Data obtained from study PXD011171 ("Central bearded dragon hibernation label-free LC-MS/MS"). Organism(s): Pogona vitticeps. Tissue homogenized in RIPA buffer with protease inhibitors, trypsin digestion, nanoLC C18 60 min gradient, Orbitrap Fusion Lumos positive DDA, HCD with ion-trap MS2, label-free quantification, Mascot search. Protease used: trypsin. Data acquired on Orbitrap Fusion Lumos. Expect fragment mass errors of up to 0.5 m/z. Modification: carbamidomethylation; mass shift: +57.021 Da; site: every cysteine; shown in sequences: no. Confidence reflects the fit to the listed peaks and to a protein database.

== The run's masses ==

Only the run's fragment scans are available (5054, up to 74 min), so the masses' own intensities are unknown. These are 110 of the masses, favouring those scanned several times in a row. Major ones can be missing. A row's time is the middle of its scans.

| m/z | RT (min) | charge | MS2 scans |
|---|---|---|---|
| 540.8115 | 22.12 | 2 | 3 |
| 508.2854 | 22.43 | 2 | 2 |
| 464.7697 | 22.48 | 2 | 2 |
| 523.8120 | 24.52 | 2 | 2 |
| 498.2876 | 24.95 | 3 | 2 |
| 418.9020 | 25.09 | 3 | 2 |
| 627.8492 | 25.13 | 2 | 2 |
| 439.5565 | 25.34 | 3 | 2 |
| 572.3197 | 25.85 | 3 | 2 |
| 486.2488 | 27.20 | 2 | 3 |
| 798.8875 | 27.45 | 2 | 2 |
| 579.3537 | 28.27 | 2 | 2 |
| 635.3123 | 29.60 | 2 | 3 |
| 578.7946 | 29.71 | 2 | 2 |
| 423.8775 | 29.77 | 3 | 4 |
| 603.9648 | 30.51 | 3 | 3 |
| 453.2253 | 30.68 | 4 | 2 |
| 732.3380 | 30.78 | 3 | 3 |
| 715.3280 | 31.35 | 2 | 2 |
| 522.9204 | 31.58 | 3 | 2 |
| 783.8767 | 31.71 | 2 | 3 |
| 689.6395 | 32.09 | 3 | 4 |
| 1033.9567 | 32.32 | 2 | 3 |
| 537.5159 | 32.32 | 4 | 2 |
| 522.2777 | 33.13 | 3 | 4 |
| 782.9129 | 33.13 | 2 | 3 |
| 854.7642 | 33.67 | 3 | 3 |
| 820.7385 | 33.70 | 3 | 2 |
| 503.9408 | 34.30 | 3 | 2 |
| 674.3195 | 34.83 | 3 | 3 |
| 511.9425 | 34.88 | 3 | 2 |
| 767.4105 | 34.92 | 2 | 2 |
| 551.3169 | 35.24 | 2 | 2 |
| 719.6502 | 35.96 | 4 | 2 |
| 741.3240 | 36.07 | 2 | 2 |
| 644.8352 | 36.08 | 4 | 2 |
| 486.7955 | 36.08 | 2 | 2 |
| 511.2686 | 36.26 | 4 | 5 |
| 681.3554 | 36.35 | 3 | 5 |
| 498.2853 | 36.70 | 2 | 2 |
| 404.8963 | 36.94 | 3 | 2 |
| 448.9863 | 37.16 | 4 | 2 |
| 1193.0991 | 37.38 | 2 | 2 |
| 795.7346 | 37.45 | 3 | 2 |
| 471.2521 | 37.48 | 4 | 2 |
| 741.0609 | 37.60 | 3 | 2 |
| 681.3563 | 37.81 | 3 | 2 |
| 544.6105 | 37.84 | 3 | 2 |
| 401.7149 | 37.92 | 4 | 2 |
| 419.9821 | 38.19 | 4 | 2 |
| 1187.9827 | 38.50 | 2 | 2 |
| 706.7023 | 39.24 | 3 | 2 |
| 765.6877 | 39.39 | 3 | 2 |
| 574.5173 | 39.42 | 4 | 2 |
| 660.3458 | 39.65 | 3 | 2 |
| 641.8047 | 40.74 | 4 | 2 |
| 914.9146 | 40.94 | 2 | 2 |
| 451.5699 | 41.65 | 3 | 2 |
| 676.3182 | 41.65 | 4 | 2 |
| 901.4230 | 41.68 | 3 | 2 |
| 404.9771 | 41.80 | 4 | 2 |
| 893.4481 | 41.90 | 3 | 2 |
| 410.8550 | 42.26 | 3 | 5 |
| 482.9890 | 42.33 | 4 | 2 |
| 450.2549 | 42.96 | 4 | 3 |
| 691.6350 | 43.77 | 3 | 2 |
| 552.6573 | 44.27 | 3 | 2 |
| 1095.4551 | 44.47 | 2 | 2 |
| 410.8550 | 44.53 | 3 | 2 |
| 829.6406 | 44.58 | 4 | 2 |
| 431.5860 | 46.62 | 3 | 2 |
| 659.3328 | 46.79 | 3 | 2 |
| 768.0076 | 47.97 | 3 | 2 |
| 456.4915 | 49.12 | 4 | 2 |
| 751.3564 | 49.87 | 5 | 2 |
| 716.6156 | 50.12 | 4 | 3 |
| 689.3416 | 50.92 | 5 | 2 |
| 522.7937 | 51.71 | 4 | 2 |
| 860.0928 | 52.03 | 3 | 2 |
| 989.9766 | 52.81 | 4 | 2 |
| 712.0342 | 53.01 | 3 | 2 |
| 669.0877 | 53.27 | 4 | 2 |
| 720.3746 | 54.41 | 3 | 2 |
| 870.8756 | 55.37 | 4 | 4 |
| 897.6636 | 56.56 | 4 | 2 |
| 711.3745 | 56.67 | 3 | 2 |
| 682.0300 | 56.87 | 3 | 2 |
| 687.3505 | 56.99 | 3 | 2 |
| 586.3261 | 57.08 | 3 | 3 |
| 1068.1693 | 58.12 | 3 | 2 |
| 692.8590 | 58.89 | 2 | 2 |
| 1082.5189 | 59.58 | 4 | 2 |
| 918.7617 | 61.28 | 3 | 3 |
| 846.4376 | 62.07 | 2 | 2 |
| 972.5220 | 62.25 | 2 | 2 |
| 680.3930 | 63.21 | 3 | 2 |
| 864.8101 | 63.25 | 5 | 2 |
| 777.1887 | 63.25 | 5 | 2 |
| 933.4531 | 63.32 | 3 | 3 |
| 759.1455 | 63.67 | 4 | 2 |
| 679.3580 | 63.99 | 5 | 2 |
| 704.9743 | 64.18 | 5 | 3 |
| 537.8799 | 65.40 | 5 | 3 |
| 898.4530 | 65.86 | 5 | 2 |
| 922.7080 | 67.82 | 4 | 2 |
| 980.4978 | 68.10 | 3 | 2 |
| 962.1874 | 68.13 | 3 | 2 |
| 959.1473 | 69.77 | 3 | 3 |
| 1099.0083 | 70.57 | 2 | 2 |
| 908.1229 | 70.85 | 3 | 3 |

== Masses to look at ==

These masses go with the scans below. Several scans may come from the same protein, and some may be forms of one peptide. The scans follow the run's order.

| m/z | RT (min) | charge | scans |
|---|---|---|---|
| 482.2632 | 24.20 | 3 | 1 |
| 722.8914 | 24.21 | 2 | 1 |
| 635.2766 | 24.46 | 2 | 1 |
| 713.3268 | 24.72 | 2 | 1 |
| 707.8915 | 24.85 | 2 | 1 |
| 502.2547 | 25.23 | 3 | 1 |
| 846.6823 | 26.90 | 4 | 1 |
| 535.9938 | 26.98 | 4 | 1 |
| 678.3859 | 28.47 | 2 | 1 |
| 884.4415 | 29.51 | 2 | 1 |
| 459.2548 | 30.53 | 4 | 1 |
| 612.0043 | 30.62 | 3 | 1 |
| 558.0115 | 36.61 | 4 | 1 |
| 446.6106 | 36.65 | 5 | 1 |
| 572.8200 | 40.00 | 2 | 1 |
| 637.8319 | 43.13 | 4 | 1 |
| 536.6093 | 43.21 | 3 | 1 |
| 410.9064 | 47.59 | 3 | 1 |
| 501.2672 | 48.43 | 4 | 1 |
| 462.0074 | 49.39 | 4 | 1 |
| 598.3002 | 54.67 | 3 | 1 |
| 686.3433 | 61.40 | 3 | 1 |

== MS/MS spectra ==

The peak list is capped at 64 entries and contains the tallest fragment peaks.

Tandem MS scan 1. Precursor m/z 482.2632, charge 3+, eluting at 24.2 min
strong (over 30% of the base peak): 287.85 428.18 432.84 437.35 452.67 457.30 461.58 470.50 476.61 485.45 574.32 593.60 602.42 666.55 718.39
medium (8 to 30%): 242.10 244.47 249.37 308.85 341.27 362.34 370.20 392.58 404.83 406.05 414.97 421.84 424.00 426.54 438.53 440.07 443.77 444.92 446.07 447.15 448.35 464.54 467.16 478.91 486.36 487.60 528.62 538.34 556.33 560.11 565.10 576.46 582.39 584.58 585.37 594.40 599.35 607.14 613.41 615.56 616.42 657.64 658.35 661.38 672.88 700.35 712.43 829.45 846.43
Top hit: LKQTQQGSPDKSK
Match confidence: near certain, 99%
From: SRC kinase signaling inhibitor 1 isoform X1 (SRCIN1, A0A6J0SXU0)
Ions assigned:
  362.34 y3 +KSK
  574.32 y5 +PD
  287.85 y5(2+)
  661.38 y6 +S
  718.39 y7 +G
  846.43 y8 +Q
  424.00 y8(2+)
  538.34 y10(2+) +TQ
  602.42 y11(2+) +Q
  666.55 y12(2+) +K
  242.10 b2 +LK
  370.20 b3 +Q
  599.35 b5 +TQ
  556.33 y5-H2O
  476.61 precursor-H2O(3+)

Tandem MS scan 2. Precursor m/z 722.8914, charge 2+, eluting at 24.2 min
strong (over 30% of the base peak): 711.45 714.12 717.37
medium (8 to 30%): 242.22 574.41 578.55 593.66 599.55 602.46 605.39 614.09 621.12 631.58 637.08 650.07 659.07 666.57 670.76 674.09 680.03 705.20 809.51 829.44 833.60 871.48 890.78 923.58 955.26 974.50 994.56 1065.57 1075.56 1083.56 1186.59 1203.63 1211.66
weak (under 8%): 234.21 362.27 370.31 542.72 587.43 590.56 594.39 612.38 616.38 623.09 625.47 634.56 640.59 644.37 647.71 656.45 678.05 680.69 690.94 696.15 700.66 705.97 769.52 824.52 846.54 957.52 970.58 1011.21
Same neutral mass as scan 1, in a different charge state and at about the same time. Recurring here: that scan's b2, b3, y3, y5, y8, y11(2+) and y12(2+).
Top hit: LKQTQQGSPDKSK
Match confidence: near certain, 99%
From: SRC kinase signaling inhibitor 1 isoform X1 (SRCIN1, A0A6J0SXU0)
Ions assigned:
  234.21 y2 +SK
  362.27 y3 +K
  574.41 y5 +PD
  846.54 y8 +QGS
  974.50 y9 +Q
  1075.56 y10 +T
  1203.63 y11 +Q
  602.46 y11(2+)
  666.57 y12(2+) +K
  242.22 b2 +LK
  370.31 b3 +Q
  871.48 b8
  1083.56 b10 +PD
  1211.66 b11 +K
  650.07 b12(2+) +S
  644.37 y6-NH3
  829.44 y8-NH3
  957.52 y9-NH3
  1186.59 y11-NH3
  1065.57 b10-H2O
  714.12 precursor-H2O(2+)

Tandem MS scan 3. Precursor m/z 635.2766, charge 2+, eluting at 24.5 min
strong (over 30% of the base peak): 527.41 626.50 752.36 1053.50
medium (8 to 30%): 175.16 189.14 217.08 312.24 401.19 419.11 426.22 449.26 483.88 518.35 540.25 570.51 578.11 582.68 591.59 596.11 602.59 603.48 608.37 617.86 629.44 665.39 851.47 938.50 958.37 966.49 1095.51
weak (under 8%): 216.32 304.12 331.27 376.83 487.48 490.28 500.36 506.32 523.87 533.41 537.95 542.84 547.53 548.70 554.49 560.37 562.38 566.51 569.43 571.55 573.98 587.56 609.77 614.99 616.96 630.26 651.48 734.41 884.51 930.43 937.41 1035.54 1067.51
Top hit: SESDVSSEHHR
Match confidence: near certain, 99%
From: Serine/threonine-protein kinase BRSK1 (BRSK1, A0A6J0TJ53)
Ions assigned:
  175.16 y1 +R
  312.24 y2 +H
  449.26 y3 +H
  665.39 y5 +SE
  752.36 y6 +S
  376.83 y6(2+)
  851.47 y7 +V
  426.22 y7(2+)
  966.49 y8 +D
  483.88 y8(2+)
  1053.50 y9 +S
  527.41 y9(2+)
  217.08 b2 +SE
  304.12 b3 +S
  419.11 b4 +D
  958.37 b9
  1095.51 b10 +H
  560.37 y4-H2O
  734.41 y6-H2O
  1035.54 y9-H2O
  401.19 b4-H2O
  500.36 b5-H2O
  189.14 a2
  490.28 a5
  930.43 a9
  1067.51 a10
  518.35 b5 or y9-H2O(2+)
  626.50 precursor-H2O(2+)

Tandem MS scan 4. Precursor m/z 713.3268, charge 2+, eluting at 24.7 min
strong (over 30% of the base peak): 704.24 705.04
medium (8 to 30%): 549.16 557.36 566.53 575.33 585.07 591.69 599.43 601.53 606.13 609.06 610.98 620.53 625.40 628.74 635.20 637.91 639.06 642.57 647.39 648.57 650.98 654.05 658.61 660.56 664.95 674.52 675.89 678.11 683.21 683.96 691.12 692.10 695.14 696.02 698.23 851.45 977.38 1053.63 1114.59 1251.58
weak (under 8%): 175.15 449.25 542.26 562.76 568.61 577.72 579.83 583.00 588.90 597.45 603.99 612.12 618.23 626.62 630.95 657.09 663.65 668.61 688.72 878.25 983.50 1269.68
Against scan 3, this peptide measures about 156.10 Da heavier. Shared peaks include scan 3's y1, y3, y7 and y9. Moved by the same mass: scan 3's b4 to 575.33 (b5 here), b9 to 1114.59 (b10 here), b10 to 1251.58 (b11 here).
Top hit: RSESDVSSEHHR
Match confidence: near certain, 99%
From: Serine/threonine-protein kinase BRSK1 (BRSK1, A0A6J0TJ53)
Ions assigned:
  175.15 y1 +R
  449.25 y3 +HH
  851.45 y7
  1053.63 y9 +SD
  1269.68 y11 +SE
  575.33 b5
  674.52 b6 +V
  977.38 b9 +SSE
  1114.59 b10 +H
  1251.58 b11 +H
  647.39 y5-H2O
  583.00 y10-H2O(2+)
  557.36 b5-H2O
  704.24 precursor-H2O(2+)

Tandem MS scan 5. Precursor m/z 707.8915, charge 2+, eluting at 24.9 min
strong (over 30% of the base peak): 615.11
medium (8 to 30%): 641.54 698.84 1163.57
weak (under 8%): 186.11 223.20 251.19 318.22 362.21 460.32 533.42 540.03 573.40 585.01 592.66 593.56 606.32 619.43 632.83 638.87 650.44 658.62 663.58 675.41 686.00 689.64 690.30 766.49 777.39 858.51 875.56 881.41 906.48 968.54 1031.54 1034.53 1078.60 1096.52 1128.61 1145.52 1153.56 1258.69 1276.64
Top hit: ADPKKTASRPTSR
Match confidence: very likely, 90%
From: Microtubule-actin cross-linking factor 1 isoform X1 (MACF1, A0ABM5ETG1)
Ions assigned:
  615.11 y11(2+)
  641.54 b6
  1153.56 b11
  1034.53 b10-H2O
  698.84 precursor-H2O(2+)

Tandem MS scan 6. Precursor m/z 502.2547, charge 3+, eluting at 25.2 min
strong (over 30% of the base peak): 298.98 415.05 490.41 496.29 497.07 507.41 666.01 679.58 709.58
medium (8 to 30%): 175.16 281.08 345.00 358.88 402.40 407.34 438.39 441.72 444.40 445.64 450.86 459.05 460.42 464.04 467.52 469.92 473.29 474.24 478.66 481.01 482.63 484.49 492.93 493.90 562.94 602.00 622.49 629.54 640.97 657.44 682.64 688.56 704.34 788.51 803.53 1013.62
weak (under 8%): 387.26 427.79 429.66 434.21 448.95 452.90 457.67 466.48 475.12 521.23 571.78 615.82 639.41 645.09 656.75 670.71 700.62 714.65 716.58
Top hit: SSSTEPKEGKPTEK
Match confidence: near certain, 99%
From: Neurofilament heavy polypeptide (NEFH, A0A6J0UED7)
Ions assigned:
  788.51 y7
  459.05 y8(2+) +K
  1013.62 y9 +P
  507.41 y9(2+)
  571.78 y10(2+) +E
  622.49 y11(2+) +T
  666.01 y12(2+) +S
  444.40 y12(3+)
  709.58 y13(2+) +S
  175.16 b2 +SS
  679.58 b13(2+)
  496.29 precursor-H2O(3+)

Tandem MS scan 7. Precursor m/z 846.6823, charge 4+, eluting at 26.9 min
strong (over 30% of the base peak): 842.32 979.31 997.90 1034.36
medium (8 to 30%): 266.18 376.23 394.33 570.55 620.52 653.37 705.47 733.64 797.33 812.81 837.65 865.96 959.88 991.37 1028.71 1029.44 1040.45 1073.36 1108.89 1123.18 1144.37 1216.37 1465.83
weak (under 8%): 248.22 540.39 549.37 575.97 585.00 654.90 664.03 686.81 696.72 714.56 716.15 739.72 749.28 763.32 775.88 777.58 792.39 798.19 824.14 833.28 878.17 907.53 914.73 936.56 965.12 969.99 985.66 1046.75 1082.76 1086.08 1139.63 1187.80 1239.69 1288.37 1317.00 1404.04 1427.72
Top hit: HKQPSSSGGSGSAASTPEHKPTKPQHAQKTTTK
Match confidence: near certain, 99%
From: SRC kinase signaling inhibitor 1 isoform X1 (SRCIN1, A0A6J0SXU0)
Ions assigned:
  777.58 y7
  1139.63 y10 +PQH
  570.55 y10(2+)
  1465.83 y13 +PTK
  797.33 y14(2+) +K
  865.96 y15(2+) +H
  979.31 y17(2+) +PE
  653.37 y17(3+)
  1029.44 y18(2+) +T
  1073.36 y19(2+) +S
  1108.89 y20(2+) +A
  1144.37 y21(2+) +A
  1187.80 y22(2+) +S
  1216.37 y23(2+) +G
  1288.37 y25(2+) +GS
  1317.00 y26(2+) +G
  997.90 y30(3+)
  266.18 b2 +HK
  394.33 b3 +Q
  549.37 b12(2+)
  585.00 b13(2+) +A
  1239.69 b14 +A
  620.52 b14(2+)
  664.03 b15(2+) +S
  1427.72 b16 +T
  714.56 b16(2+)
  959.88 b20(2+)
  1123.18 b23(2+) +PTK
  1034.36 y31-H2O(3+)
  376.23 b3-H2O
  705.47 b16-H2O(2+)
  733.64 y13(2+) or y20-H2O(3+)
  1040.45 y31(3+) or b31-H2O(3+)
  842.32 precursor-H2O(4+)

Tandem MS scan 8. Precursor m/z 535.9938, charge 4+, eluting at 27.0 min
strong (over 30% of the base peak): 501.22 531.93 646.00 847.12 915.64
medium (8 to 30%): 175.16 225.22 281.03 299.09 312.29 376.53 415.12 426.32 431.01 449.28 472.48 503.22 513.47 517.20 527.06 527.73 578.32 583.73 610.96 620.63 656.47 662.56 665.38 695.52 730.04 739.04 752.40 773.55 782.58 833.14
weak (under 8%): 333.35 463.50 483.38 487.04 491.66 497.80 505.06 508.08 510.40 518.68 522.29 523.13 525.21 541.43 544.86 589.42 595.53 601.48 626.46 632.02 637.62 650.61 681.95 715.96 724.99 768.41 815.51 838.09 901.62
Against scan 3, this peptide measures about 871.41 Da heavier. The peaks in common include that scan's y1, y2, y3, y5, y6, y7(2+) and y9(2+).
Top hit: SCQPSRRSESDVSSEHHR
Match confidence: near certain, 99%
From: Serine/threonine-protein kinase BRSK1 (BRSK1, A0A6J0TJ53)
Ions assigned:
  175.16 y1 +R
  312.29 y2 +H
  449.28 y3 +H
  225.22 y3(2+)
  578.32 y4 +E
  665.38 y5 +S
  333.35 y5(2+)
  752.40 y6 +S
  426.32 y7(2+) +V
  527.73 y9(2+) +SD
  544.86 b9(2+)
  646.00 b11(2+) +SD
  695.52 b12(2+) +V
  739.04 b13(2+) +S
  847.12 b15(2+) +SE
  915.64 b16(2+) +H
  610.96 b16(3+)
  656.47 b17(3+) +H
  730.04 b13-H2O(2+)
  773.55 b14-H2O(2+)
  782.58 b14(2+) or y13-H2O(2+)

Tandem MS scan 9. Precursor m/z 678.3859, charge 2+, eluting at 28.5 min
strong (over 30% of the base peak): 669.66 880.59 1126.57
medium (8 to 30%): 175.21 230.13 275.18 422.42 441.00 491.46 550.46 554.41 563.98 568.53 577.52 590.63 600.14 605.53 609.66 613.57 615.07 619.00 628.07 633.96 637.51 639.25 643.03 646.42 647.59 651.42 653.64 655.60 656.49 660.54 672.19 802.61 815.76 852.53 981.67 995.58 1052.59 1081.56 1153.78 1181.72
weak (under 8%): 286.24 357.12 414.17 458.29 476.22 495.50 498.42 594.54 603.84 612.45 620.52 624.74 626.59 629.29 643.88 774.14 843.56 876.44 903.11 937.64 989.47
Top hit: TTTATPKTPGPKR
Match confidence: near certain, 99%
From: Microtubule-actin cross-linking factor 1 isoform X1 (MACF1, A0ABM5ETG1)
Ions assigned:
  554.41 y5
  655.60 y6 +T
  880.59 y8 +PK
  441.00 y8(2+)
  981.67 y9 +T
  491.46 y9(2+)
  1052.59 y10 +A
  1153.78 y11 +T
  577.52 y11(2+)
  628.07 y12(2+) +T
  476.22 b5
  802.61 b8 +PKT
  1181.72 b12
  357.12 b4-H2O
  458.29 b5-H2O
  175.21 y1 or a2
  669.66 precursor-H2O(2+)

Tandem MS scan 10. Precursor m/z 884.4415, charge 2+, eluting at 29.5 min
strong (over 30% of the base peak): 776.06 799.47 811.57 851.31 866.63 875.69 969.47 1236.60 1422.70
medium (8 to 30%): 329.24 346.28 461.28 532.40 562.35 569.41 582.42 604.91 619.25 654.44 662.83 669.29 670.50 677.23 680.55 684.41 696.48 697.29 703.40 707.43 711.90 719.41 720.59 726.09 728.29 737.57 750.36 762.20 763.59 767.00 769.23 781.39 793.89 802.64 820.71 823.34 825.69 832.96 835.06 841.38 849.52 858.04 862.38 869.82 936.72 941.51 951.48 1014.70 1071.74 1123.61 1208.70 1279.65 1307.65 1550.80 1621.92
Top hit: SSRHTQGSQPGLADQAK
Match confidence: near certain, 99%
From: SRC kinase signaling inhibitor 1 isoform X1 (SRCIN1, A0A6J0SXU0)
Ions assigned:
  346.28 y3 +QAK
  461.28 y4 +D
  532.40 y5 +A
  799.47 y8 +PGL
  719.41 y14(2+)
  569.41 b5
  841.38 b8 +QGS
  969.47 b9 +Q
  1123.61 b11 +PG
  562.35 b11(2+)
  1236.60 b12 +L
  1307.65 b13 +A
  654.44 b13(2+)
  1422.70 b14 +D
  711.90 b14(2+)
  1550.80 b15 +Q
  776.06 b15(2+)
  1621.92 b16 +A
  811.57 b16(2+)
  329.24 y3-NH3
  684.41 y7-H2O
  823.34 b8-H2O
  951.48 b9-H2O
  669.29 a6
  941.51 a9
  1279.65 a13
  875.69 precursor-H2O(2+)

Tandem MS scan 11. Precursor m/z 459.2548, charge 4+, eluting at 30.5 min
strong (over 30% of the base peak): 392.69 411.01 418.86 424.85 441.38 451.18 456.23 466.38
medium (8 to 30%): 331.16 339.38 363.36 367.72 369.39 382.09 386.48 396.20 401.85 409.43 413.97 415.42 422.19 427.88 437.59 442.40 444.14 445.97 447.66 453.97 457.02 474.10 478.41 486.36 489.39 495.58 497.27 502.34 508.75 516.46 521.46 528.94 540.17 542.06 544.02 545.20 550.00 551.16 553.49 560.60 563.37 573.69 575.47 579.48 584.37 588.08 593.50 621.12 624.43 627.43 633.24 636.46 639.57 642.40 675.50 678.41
Top hit: YRTEKPSKSPPPPPPR
Match confidence: near certain, 98%
From: SRC kinase signaling inhibitor 1 isoform X1 (SRCIN1, A0A6J0SXU0)
Ions assigned:
  369.39 y3 +PPR
  466.38 y4 +P
  563.37 y5 +P
  678.41 b5
  588.08 b10(2+)
  392.69 b10(3+)
  424.85 b11(3+) +P

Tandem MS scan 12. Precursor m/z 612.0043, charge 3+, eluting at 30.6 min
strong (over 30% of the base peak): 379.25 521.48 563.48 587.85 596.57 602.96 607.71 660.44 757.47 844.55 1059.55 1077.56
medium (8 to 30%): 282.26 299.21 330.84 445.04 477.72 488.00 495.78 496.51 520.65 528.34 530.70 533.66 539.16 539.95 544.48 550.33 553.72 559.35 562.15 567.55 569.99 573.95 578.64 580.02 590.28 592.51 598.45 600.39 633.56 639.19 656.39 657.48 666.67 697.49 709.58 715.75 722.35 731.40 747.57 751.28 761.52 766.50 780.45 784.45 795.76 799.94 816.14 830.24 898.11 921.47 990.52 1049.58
Top hit: YRTEKPSKSPPPPPPR
Match confidence: near certain, 99%
From: SRC kinase signaling inhibitor 1 isoform X1 (SRCIN1, A0A6J0SXU0)
Ions assigned:
  563.48 y5
  282.26 y5(2+)
  660.44 y6 +P
  757.47 y7 +P
  844.55 y8 +S
  1059.55 y10 +SK
  550.33 b4
  990.52 b8
  495.78 b8(2+)
  1077.56 b9 +S
  587.85 b10(2+) +P

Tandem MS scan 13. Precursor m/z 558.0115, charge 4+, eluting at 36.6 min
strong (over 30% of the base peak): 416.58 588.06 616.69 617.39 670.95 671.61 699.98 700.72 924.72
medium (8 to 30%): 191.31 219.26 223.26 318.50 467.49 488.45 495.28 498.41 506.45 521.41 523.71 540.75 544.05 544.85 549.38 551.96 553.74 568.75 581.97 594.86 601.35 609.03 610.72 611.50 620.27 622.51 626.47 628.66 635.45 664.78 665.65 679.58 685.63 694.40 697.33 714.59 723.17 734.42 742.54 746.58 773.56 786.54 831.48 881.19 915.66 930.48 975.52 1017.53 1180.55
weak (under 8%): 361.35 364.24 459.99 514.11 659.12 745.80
Top hit: MSYSGGRPPSYAGSPVHHGER
Match confidence: near certain, 99%
From: SRC kinase signaling inhibitor 1 isoform X1 (SRCIN1, A0A6J0SXU0)
Ions assigned:
  361.35 y3 +GER
  498.41 y4 +H
  635.45 y5 +H
  318.50 y5(2+)
  734.42 y6 +V
  831.48 y7 +P
  416.58 y7(2+)
  459.99 y8(2+) +S
  975.52 y9 +G
  488.45 y9(2+)
  697.33 y13(2+)
  745.80 y14(2+) +P
  881.19 y17(2+) +GGR
  588.06 y17(3+)
  924.72 y18(2+) +S
  616.69 y18(3+)
  219.26 b2 +MS
  467.49 b9(2+)
  699.98 b14(2+)
  364.24 b3-H2O
  915.66 y18-H2O(2+) or b9-H2O
  553.74 precursor-H2O(4+)

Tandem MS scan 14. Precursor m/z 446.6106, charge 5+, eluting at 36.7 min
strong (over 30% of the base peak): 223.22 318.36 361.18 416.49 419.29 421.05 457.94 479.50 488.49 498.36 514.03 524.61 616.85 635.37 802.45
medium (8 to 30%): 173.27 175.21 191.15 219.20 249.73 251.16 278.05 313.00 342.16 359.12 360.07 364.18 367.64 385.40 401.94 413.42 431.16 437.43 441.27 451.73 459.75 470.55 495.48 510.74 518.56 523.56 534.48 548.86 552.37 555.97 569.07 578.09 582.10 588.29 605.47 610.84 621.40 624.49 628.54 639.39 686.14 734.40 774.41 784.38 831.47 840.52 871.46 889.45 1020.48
Same neutral mass as scan 13, in a different charge state and at about the same time. Shared peaks include that scan's y4, y5, y5(2+), y6, y7, y7(2+), y9(2+) and y18(3+).
Top hit: MSYSGGRPPSYAGSPVHHGER
Match confidence: near certain, 99%
From: SRC kinase signaling inhibitor 1 isoform X1 (SRCIN1, A0A6J0SXU0)
Ions assigned:
  175.21 y1 +R
  361.18 y3 +GE
  498.36 y4 +H
  249.73 y4(2+)
  635.37 y5 +H
  318.36 y5(2+)
  734.40 y6 +V
  831.47 y7 +P
  416.49 y7(2+)
  488.49 y9(2+) +GS
  605.47 y11(2+) +YA
  616.85 y18(3+)
  219.20 b2 +MS
  1020.48 b10
  510.74 b10(2+)
  364.18 b3-H2O
  191.15 a2

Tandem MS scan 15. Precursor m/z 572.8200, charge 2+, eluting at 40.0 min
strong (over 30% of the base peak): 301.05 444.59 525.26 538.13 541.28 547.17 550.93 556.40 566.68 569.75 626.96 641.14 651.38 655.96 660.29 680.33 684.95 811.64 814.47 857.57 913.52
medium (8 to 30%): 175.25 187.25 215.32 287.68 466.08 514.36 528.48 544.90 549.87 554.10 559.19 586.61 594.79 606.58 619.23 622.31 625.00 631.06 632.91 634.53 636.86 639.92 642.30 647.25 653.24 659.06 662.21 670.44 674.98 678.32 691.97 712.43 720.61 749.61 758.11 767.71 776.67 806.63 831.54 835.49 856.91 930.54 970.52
Top hit: TLVEEERLR
Match confidence: toss-up, 60%
From: SRC kinase signaling inhibitor 1 isoform X1 (SRCIN1, A0A6J0SXU0), if the peptide is right
Ions assigned:
  175.25 y1 +R
  831.54 y6
  930.54 y7 +V
  215.32 b2 +TL
  857.57 b7
  970.52 b8 +L
  187.25 a2

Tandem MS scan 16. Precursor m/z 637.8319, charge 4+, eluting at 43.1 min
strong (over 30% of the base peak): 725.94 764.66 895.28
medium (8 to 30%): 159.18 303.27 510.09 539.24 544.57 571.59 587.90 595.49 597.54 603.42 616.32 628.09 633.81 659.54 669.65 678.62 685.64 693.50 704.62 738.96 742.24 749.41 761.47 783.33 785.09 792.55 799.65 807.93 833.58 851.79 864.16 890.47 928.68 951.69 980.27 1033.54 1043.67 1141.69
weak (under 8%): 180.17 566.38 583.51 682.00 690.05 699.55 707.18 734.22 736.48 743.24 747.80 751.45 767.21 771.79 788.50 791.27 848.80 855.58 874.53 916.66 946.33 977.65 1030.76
Top hit: SVSGASTGLSSSPLSSPRVTPHPSPR
Match confidence: near certain, 99%
From: Serine/threonine-protein kinase BRSK1 (BRSK1, A0A6J0TJ53)
Ions assigned:
  180.17 y3(2+) +SPR
  791.27 y7
  890.47 y8 +V
  764.66 y14(2+)
  510.09 y14(3+)
  807.93 y15(2+) +S
  539.24 y15(3+)
  851.79 y16(2+) +S
  895.28 y17(2+) +S
  951.69 y18(2+) +L
  980.27 y19(2+) +G
  1030.76 y20(2+) +T
  616.32 b14(2+)
  159.18 a2

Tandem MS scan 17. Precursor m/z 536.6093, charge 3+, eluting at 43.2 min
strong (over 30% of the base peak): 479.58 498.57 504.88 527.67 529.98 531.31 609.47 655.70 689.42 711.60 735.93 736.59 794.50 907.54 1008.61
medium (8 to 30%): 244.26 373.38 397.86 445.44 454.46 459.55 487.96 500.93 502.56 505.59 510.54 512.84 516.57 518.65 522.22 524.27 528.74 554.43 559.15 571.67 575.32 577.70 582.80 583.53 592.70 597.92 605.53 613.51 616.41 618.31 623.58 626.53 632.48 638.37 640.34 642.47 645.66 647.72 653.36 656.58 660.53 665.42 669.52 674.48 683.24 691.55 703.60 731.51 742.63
Top hit: AGDEAGVTLGQPHLSR
Match confidence: near certain, 99%
From: protein-synthesizing GTPase (EIF2S3, A0A6J0T8A0)
Ions assigned:
  609.47 y5
  794.50 y7 +GQ
  907.54 y8 +L
  454.46 y8(2+)
  1008.61 y9 +T
  504.88 y9(2+)
  554.43 y10(2+) +V
  582.80 y11(2+) +G
  618.31 y12(2+) +A
  373.38 b4
  244.26 b3 or y2-H2O

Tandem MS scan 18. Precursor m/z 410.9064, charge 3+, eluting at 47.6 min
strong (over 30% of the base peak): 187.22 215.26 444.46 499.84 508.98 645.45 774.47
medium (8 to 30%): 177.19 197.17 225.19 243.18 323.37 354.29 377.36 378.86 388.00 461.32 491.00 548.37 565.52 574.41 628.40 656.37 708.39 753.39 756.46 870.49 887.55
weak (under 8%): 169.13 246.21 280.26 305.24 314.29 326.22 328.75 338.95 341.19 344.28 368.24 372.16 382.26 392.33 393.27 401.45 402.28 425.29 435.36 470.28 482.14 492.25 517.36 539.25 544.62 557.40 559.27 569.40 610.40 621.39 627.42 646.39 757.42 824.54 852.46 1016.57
Top hit: TIELEALRGTK
Match confidence: near certain, 99%
From: Neurofilament heavy polypeptide (NEFH, A0A6J0UED7)
Ions assigned:
  305.24 y3 +GTK
  461.32 y4 +R
  574.41 y5 +L
  645.45 y6 +A
  323.37 y6(2+)
  774.47 y7 +E
  388.00 y7(2+)
  887.55 y8 +L
  444.46 y8(2+)
  1016.57 y9 +E
  508.98 y9(2+)
  565.52 y10(2+) +I
  215.26 b2 +TI
  344.28 b3 +E
  492.25 b9(2+)
  627.42 y6-H2O
  628.40 y6-NH3
  756.46 y7-H2O
  378.86 y7-H2O(2+)
  870.49 y8-NH3
  499.84 y9-H2O(2+)
  197.17 b2-H2O
  326.22 b3-H2O
  187.22 a2
  646.39 y6 13C

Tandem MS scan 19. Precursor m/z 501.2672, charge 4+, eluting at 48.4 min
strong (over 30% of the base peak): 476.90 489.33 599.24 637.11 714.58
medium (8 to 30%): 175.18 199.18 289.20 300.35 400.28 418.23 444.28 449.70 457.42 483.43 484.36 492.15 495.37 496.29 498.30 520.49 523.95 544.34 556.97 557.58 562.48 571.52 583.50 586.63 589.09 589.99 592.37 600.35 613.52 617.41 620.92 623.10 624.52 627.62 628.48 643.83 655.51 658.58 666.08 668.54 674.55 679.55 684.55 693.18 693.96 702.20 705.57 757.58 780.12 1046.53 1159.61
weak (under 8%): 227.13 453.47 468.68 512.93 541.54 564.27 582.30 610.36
Top hit: LLDDRKATVEMIQAEGGR
Match confidence: near certain, 99%
From: Microtubule-actin cross-linking factor 1 isoform X1 (MACF1, A0ABM5ETG1)
Ions assigned:
  175.18 y1 +R
  289.20 y3 +GG
  418.23 y4 +E
  489.33 y5 +A
  617.41 y6 +Q
  227.13 b2 +LL
  613.52 b5 +DDR
  571.52 b10(2+)
  637.11 b11(2+) +M
  757.58 b13(2+) +IQ
  610.36 b17(3+)
  400.28 y4-H2O
  562.48 b10-H2O(2+)
  684.55 b12-H2O(2+)
  199.18 a2
  457.42 b8(2+) or b4

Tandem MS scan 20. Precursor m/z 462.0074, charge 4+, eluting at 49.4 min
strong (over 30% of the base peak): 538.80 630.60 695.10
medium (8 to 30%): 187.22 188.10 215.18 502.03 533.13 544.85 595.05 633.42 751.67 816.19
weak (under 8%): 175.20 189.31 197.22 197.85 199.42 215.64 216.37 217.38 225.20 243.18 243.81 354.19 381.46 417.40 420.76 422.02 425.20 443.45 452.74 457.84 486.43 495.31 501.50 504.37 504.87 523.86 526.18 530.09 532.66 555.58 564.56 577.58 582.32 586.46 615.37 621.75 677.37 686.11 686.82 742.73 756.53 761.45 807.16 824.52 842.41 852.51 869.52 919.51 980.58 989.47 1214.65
Relative to scan 18, this peptide measures about 614.30 Da heavier. Recurring here: that scan's b2. Shifted by that mass, divided by the ion's charge: that scan's y6(2+) to 630.60 (y11(2+) here), y7(2+) to 695.10 (y12(2+) here), y8(2+) to 751.67 (y13(2+) here), y9(2+) to 816.19 (y14(2+) here).
Top hit: TIELEALRGTKESLER
Match confidence: near certain, 99%
From: Neurofilament heavy polypeptide (NEFH, A0A6J0UED7)
Ions assigned:
  417.40 y3 +LER
  504.37 y4 +S
  633.42 y5 +E
  761.45 y6 +K
  595.05 y10(2+)
  630.60 y11(2+) +A
  420.76 y11(3+)
  695.10 y12(2+) +E
  751.67 y13(2+) +L
  501.50 y13(3+)
  816.19 y14(2+) +E
  582.32 y15(3+) +I
  215.18 b2 +TI
  686.11 y12-H2O(2+)
  807.16 y14-H2O(2+)
  197.22 b2-H2O
  187.22 a2

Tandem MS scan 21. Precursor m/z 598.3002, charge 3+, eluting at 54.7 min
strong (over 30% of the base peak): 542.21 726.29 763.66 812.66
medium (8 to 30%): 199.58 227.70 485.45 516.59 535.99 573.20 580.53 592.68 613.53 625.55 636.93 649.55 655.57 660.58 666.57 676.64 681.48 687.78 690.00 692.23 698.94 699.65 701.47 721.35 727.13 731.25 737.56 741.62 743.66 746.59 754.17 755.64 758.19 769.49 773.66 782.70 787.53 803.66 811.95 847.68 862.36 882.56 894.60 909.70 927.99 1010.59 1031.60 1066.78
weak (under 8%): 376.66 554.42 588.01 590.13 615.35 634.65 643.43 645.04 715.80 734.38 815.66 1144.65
Top hit: VAPEEEQKLNDFFAR
Match confidence: near certain, 99%
From: Glucose-6-phosphate 1-dehydrogenase (G6PD, A0ABM5FQB2)
Ions assigned:
  769.49 y6
  882.56 y7 +L
  1010.59 y8 +K
  634.65 y10(2+) +EQ
  698.94 y11(2+) +E
  763.66 y12(2+) +E
  811.95 y13(2+) +P
  847.68 y14(2+) +A
  655.57 y5 or b6
  592.68 precursor-H2O(3+)

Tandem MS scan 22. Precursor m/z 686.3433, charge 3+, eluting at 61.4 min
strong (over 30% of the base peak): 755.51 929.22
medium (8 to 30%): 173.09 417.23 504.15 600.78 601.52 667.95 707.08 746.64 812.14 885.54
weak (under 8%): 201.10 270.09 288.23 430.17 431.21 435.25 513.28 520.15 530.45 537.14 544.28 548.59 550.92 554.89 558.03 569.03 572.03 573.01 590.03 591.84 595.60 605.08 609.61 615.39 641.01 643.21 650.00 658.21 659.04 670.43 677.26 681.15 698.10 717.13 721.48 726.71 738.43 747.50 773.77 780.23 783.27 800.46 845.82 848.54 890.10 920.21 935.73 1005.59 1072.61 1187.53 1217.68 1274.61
Top hit: SISFIPPDGEFELMRYR
Match confidence: near certain, 99%
From: AP-2 complex subunit mu (AP2M1, A0A6J0VEQ6)
Ions assigned:
  738.43 y5
  600.78 y9(2+)
  658.21 y10(2+) +D
  707.08 y11(2+) +P
  755.51 y12(2+) +P
  504.15 y12(3+)
  812.14 y13(2+) +I
  885.54 y14(2+) +F
  929.22 y15(2+) +S
  201.10 b2 +SI
  288.23 b3 +S
  435.25 b4 +F
  746.64 y12-H2O(2+)
  270.09 b3-H2O
  417.23 b4-H2O
  173.09 a2

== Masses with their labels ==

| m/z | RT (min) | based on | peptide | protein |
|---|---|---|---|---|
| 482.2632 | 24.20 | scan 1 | LKQTQQGSPDKSK | SRCIN1 |
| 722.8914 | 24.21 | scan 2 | LKQTQQGSPDKSK | SRCIN1 |
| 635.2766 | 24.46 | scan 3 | SESDVSSEHHR | BRSK1 |
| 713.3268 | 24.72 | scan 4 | RSESDVSSEHHR | BRSK1 |
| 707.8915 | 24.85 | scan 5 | ADPKKTASRPTSR | MACF1 |
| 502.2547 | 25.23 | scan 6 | SSSTEPKEGKPTEK | NEFH |
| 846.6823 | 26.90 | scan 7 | HKQPSSSGGSGSAASTPEHKPTKPQHAQKTTTK | SRCIN1 |
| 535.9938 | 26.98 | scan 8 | SCQPSRRSESDVSSEHHR | BRSK1 |
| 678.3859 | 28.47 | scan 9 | TTTATPKTPGPKR | MACF1 |
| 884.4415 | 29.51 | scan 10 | SSRHTQGSQPGLADQAK | SRCIN1 |
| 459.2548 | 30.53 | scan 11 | YRTEKPSKSPPPPPPR | SRCIN1 |
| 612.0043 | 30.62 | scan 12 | YRTEKPSKSPPPPPPR | SRCIN1 |
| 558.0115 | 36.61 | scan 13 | MSYSGGRPPSYAGSPVHHGER | SRCIN1 |
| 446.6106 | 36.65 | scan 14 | MSYSGGRPPSYAGSPVHHGER | SRCIN1 |
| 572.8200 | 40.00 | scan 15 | TLVEEERLR (uncertain) | SRCIN1, if the peptide is right |
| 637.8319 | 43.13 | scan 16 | SVSGASTGLSSSPLSSPRVTPHPSPR | BRSK1 |
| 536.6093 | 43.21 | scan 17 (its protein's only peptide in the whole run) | AGDEAGVTLGQPHLSR | EIF2S3 (rests on one peptide) |
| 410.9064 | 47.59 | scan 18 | TIELEALRGTK | NEFH |
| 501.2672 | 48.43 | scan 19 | LLDDRKATVEMIQAEGGR | MACF1 |
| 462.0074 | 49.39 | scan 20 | TIELEALRGTKESLER | NEFH |
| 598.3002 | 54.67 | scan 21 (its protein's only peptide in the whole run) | VAPEEEQKLNDFFAR | G6PD (rests on one peptide) |
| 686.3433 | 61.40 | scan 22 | SISFIPPDGEFELMRYR | AP2M1 |

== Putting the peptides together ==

- Scans 1, 2, 7, 10, 11, 12, 13 and 14: 5 peptides of SRC kinase signaling inhibitor 1 isoform X1 (SRCIN1, A0A6J0SXU0). These scans cover residues 98-114, 301-321, 939-971, 988-1003 and 1596-1608 of its 1668 residues. Scan 15 may belong here too.
- Scans 3, 4, 8 and 16: 4 peptides of Serine/threonine-protein kinase BRSK1 (BRSK1, A0A6J0TJ53). These scans cover residues 421-446 and 672-689 of its 716 residues.
- Scans 5, 9 and 19: 3 peptides of Microtubule-actin cross-linking factor 1 isoform X1 (MACF1, A0ABM5ETG1). These scans cover residues 5569-5586, 7625-7637 and 7694-7706 of its 7706 residues.
- Scans 6, 18 and 20: 3 peptides of Neurofilament heavy polypeptide (NEFH, A0A6J0UED7). These scans cover residues 332-347 and 900-913 of its 925 residues.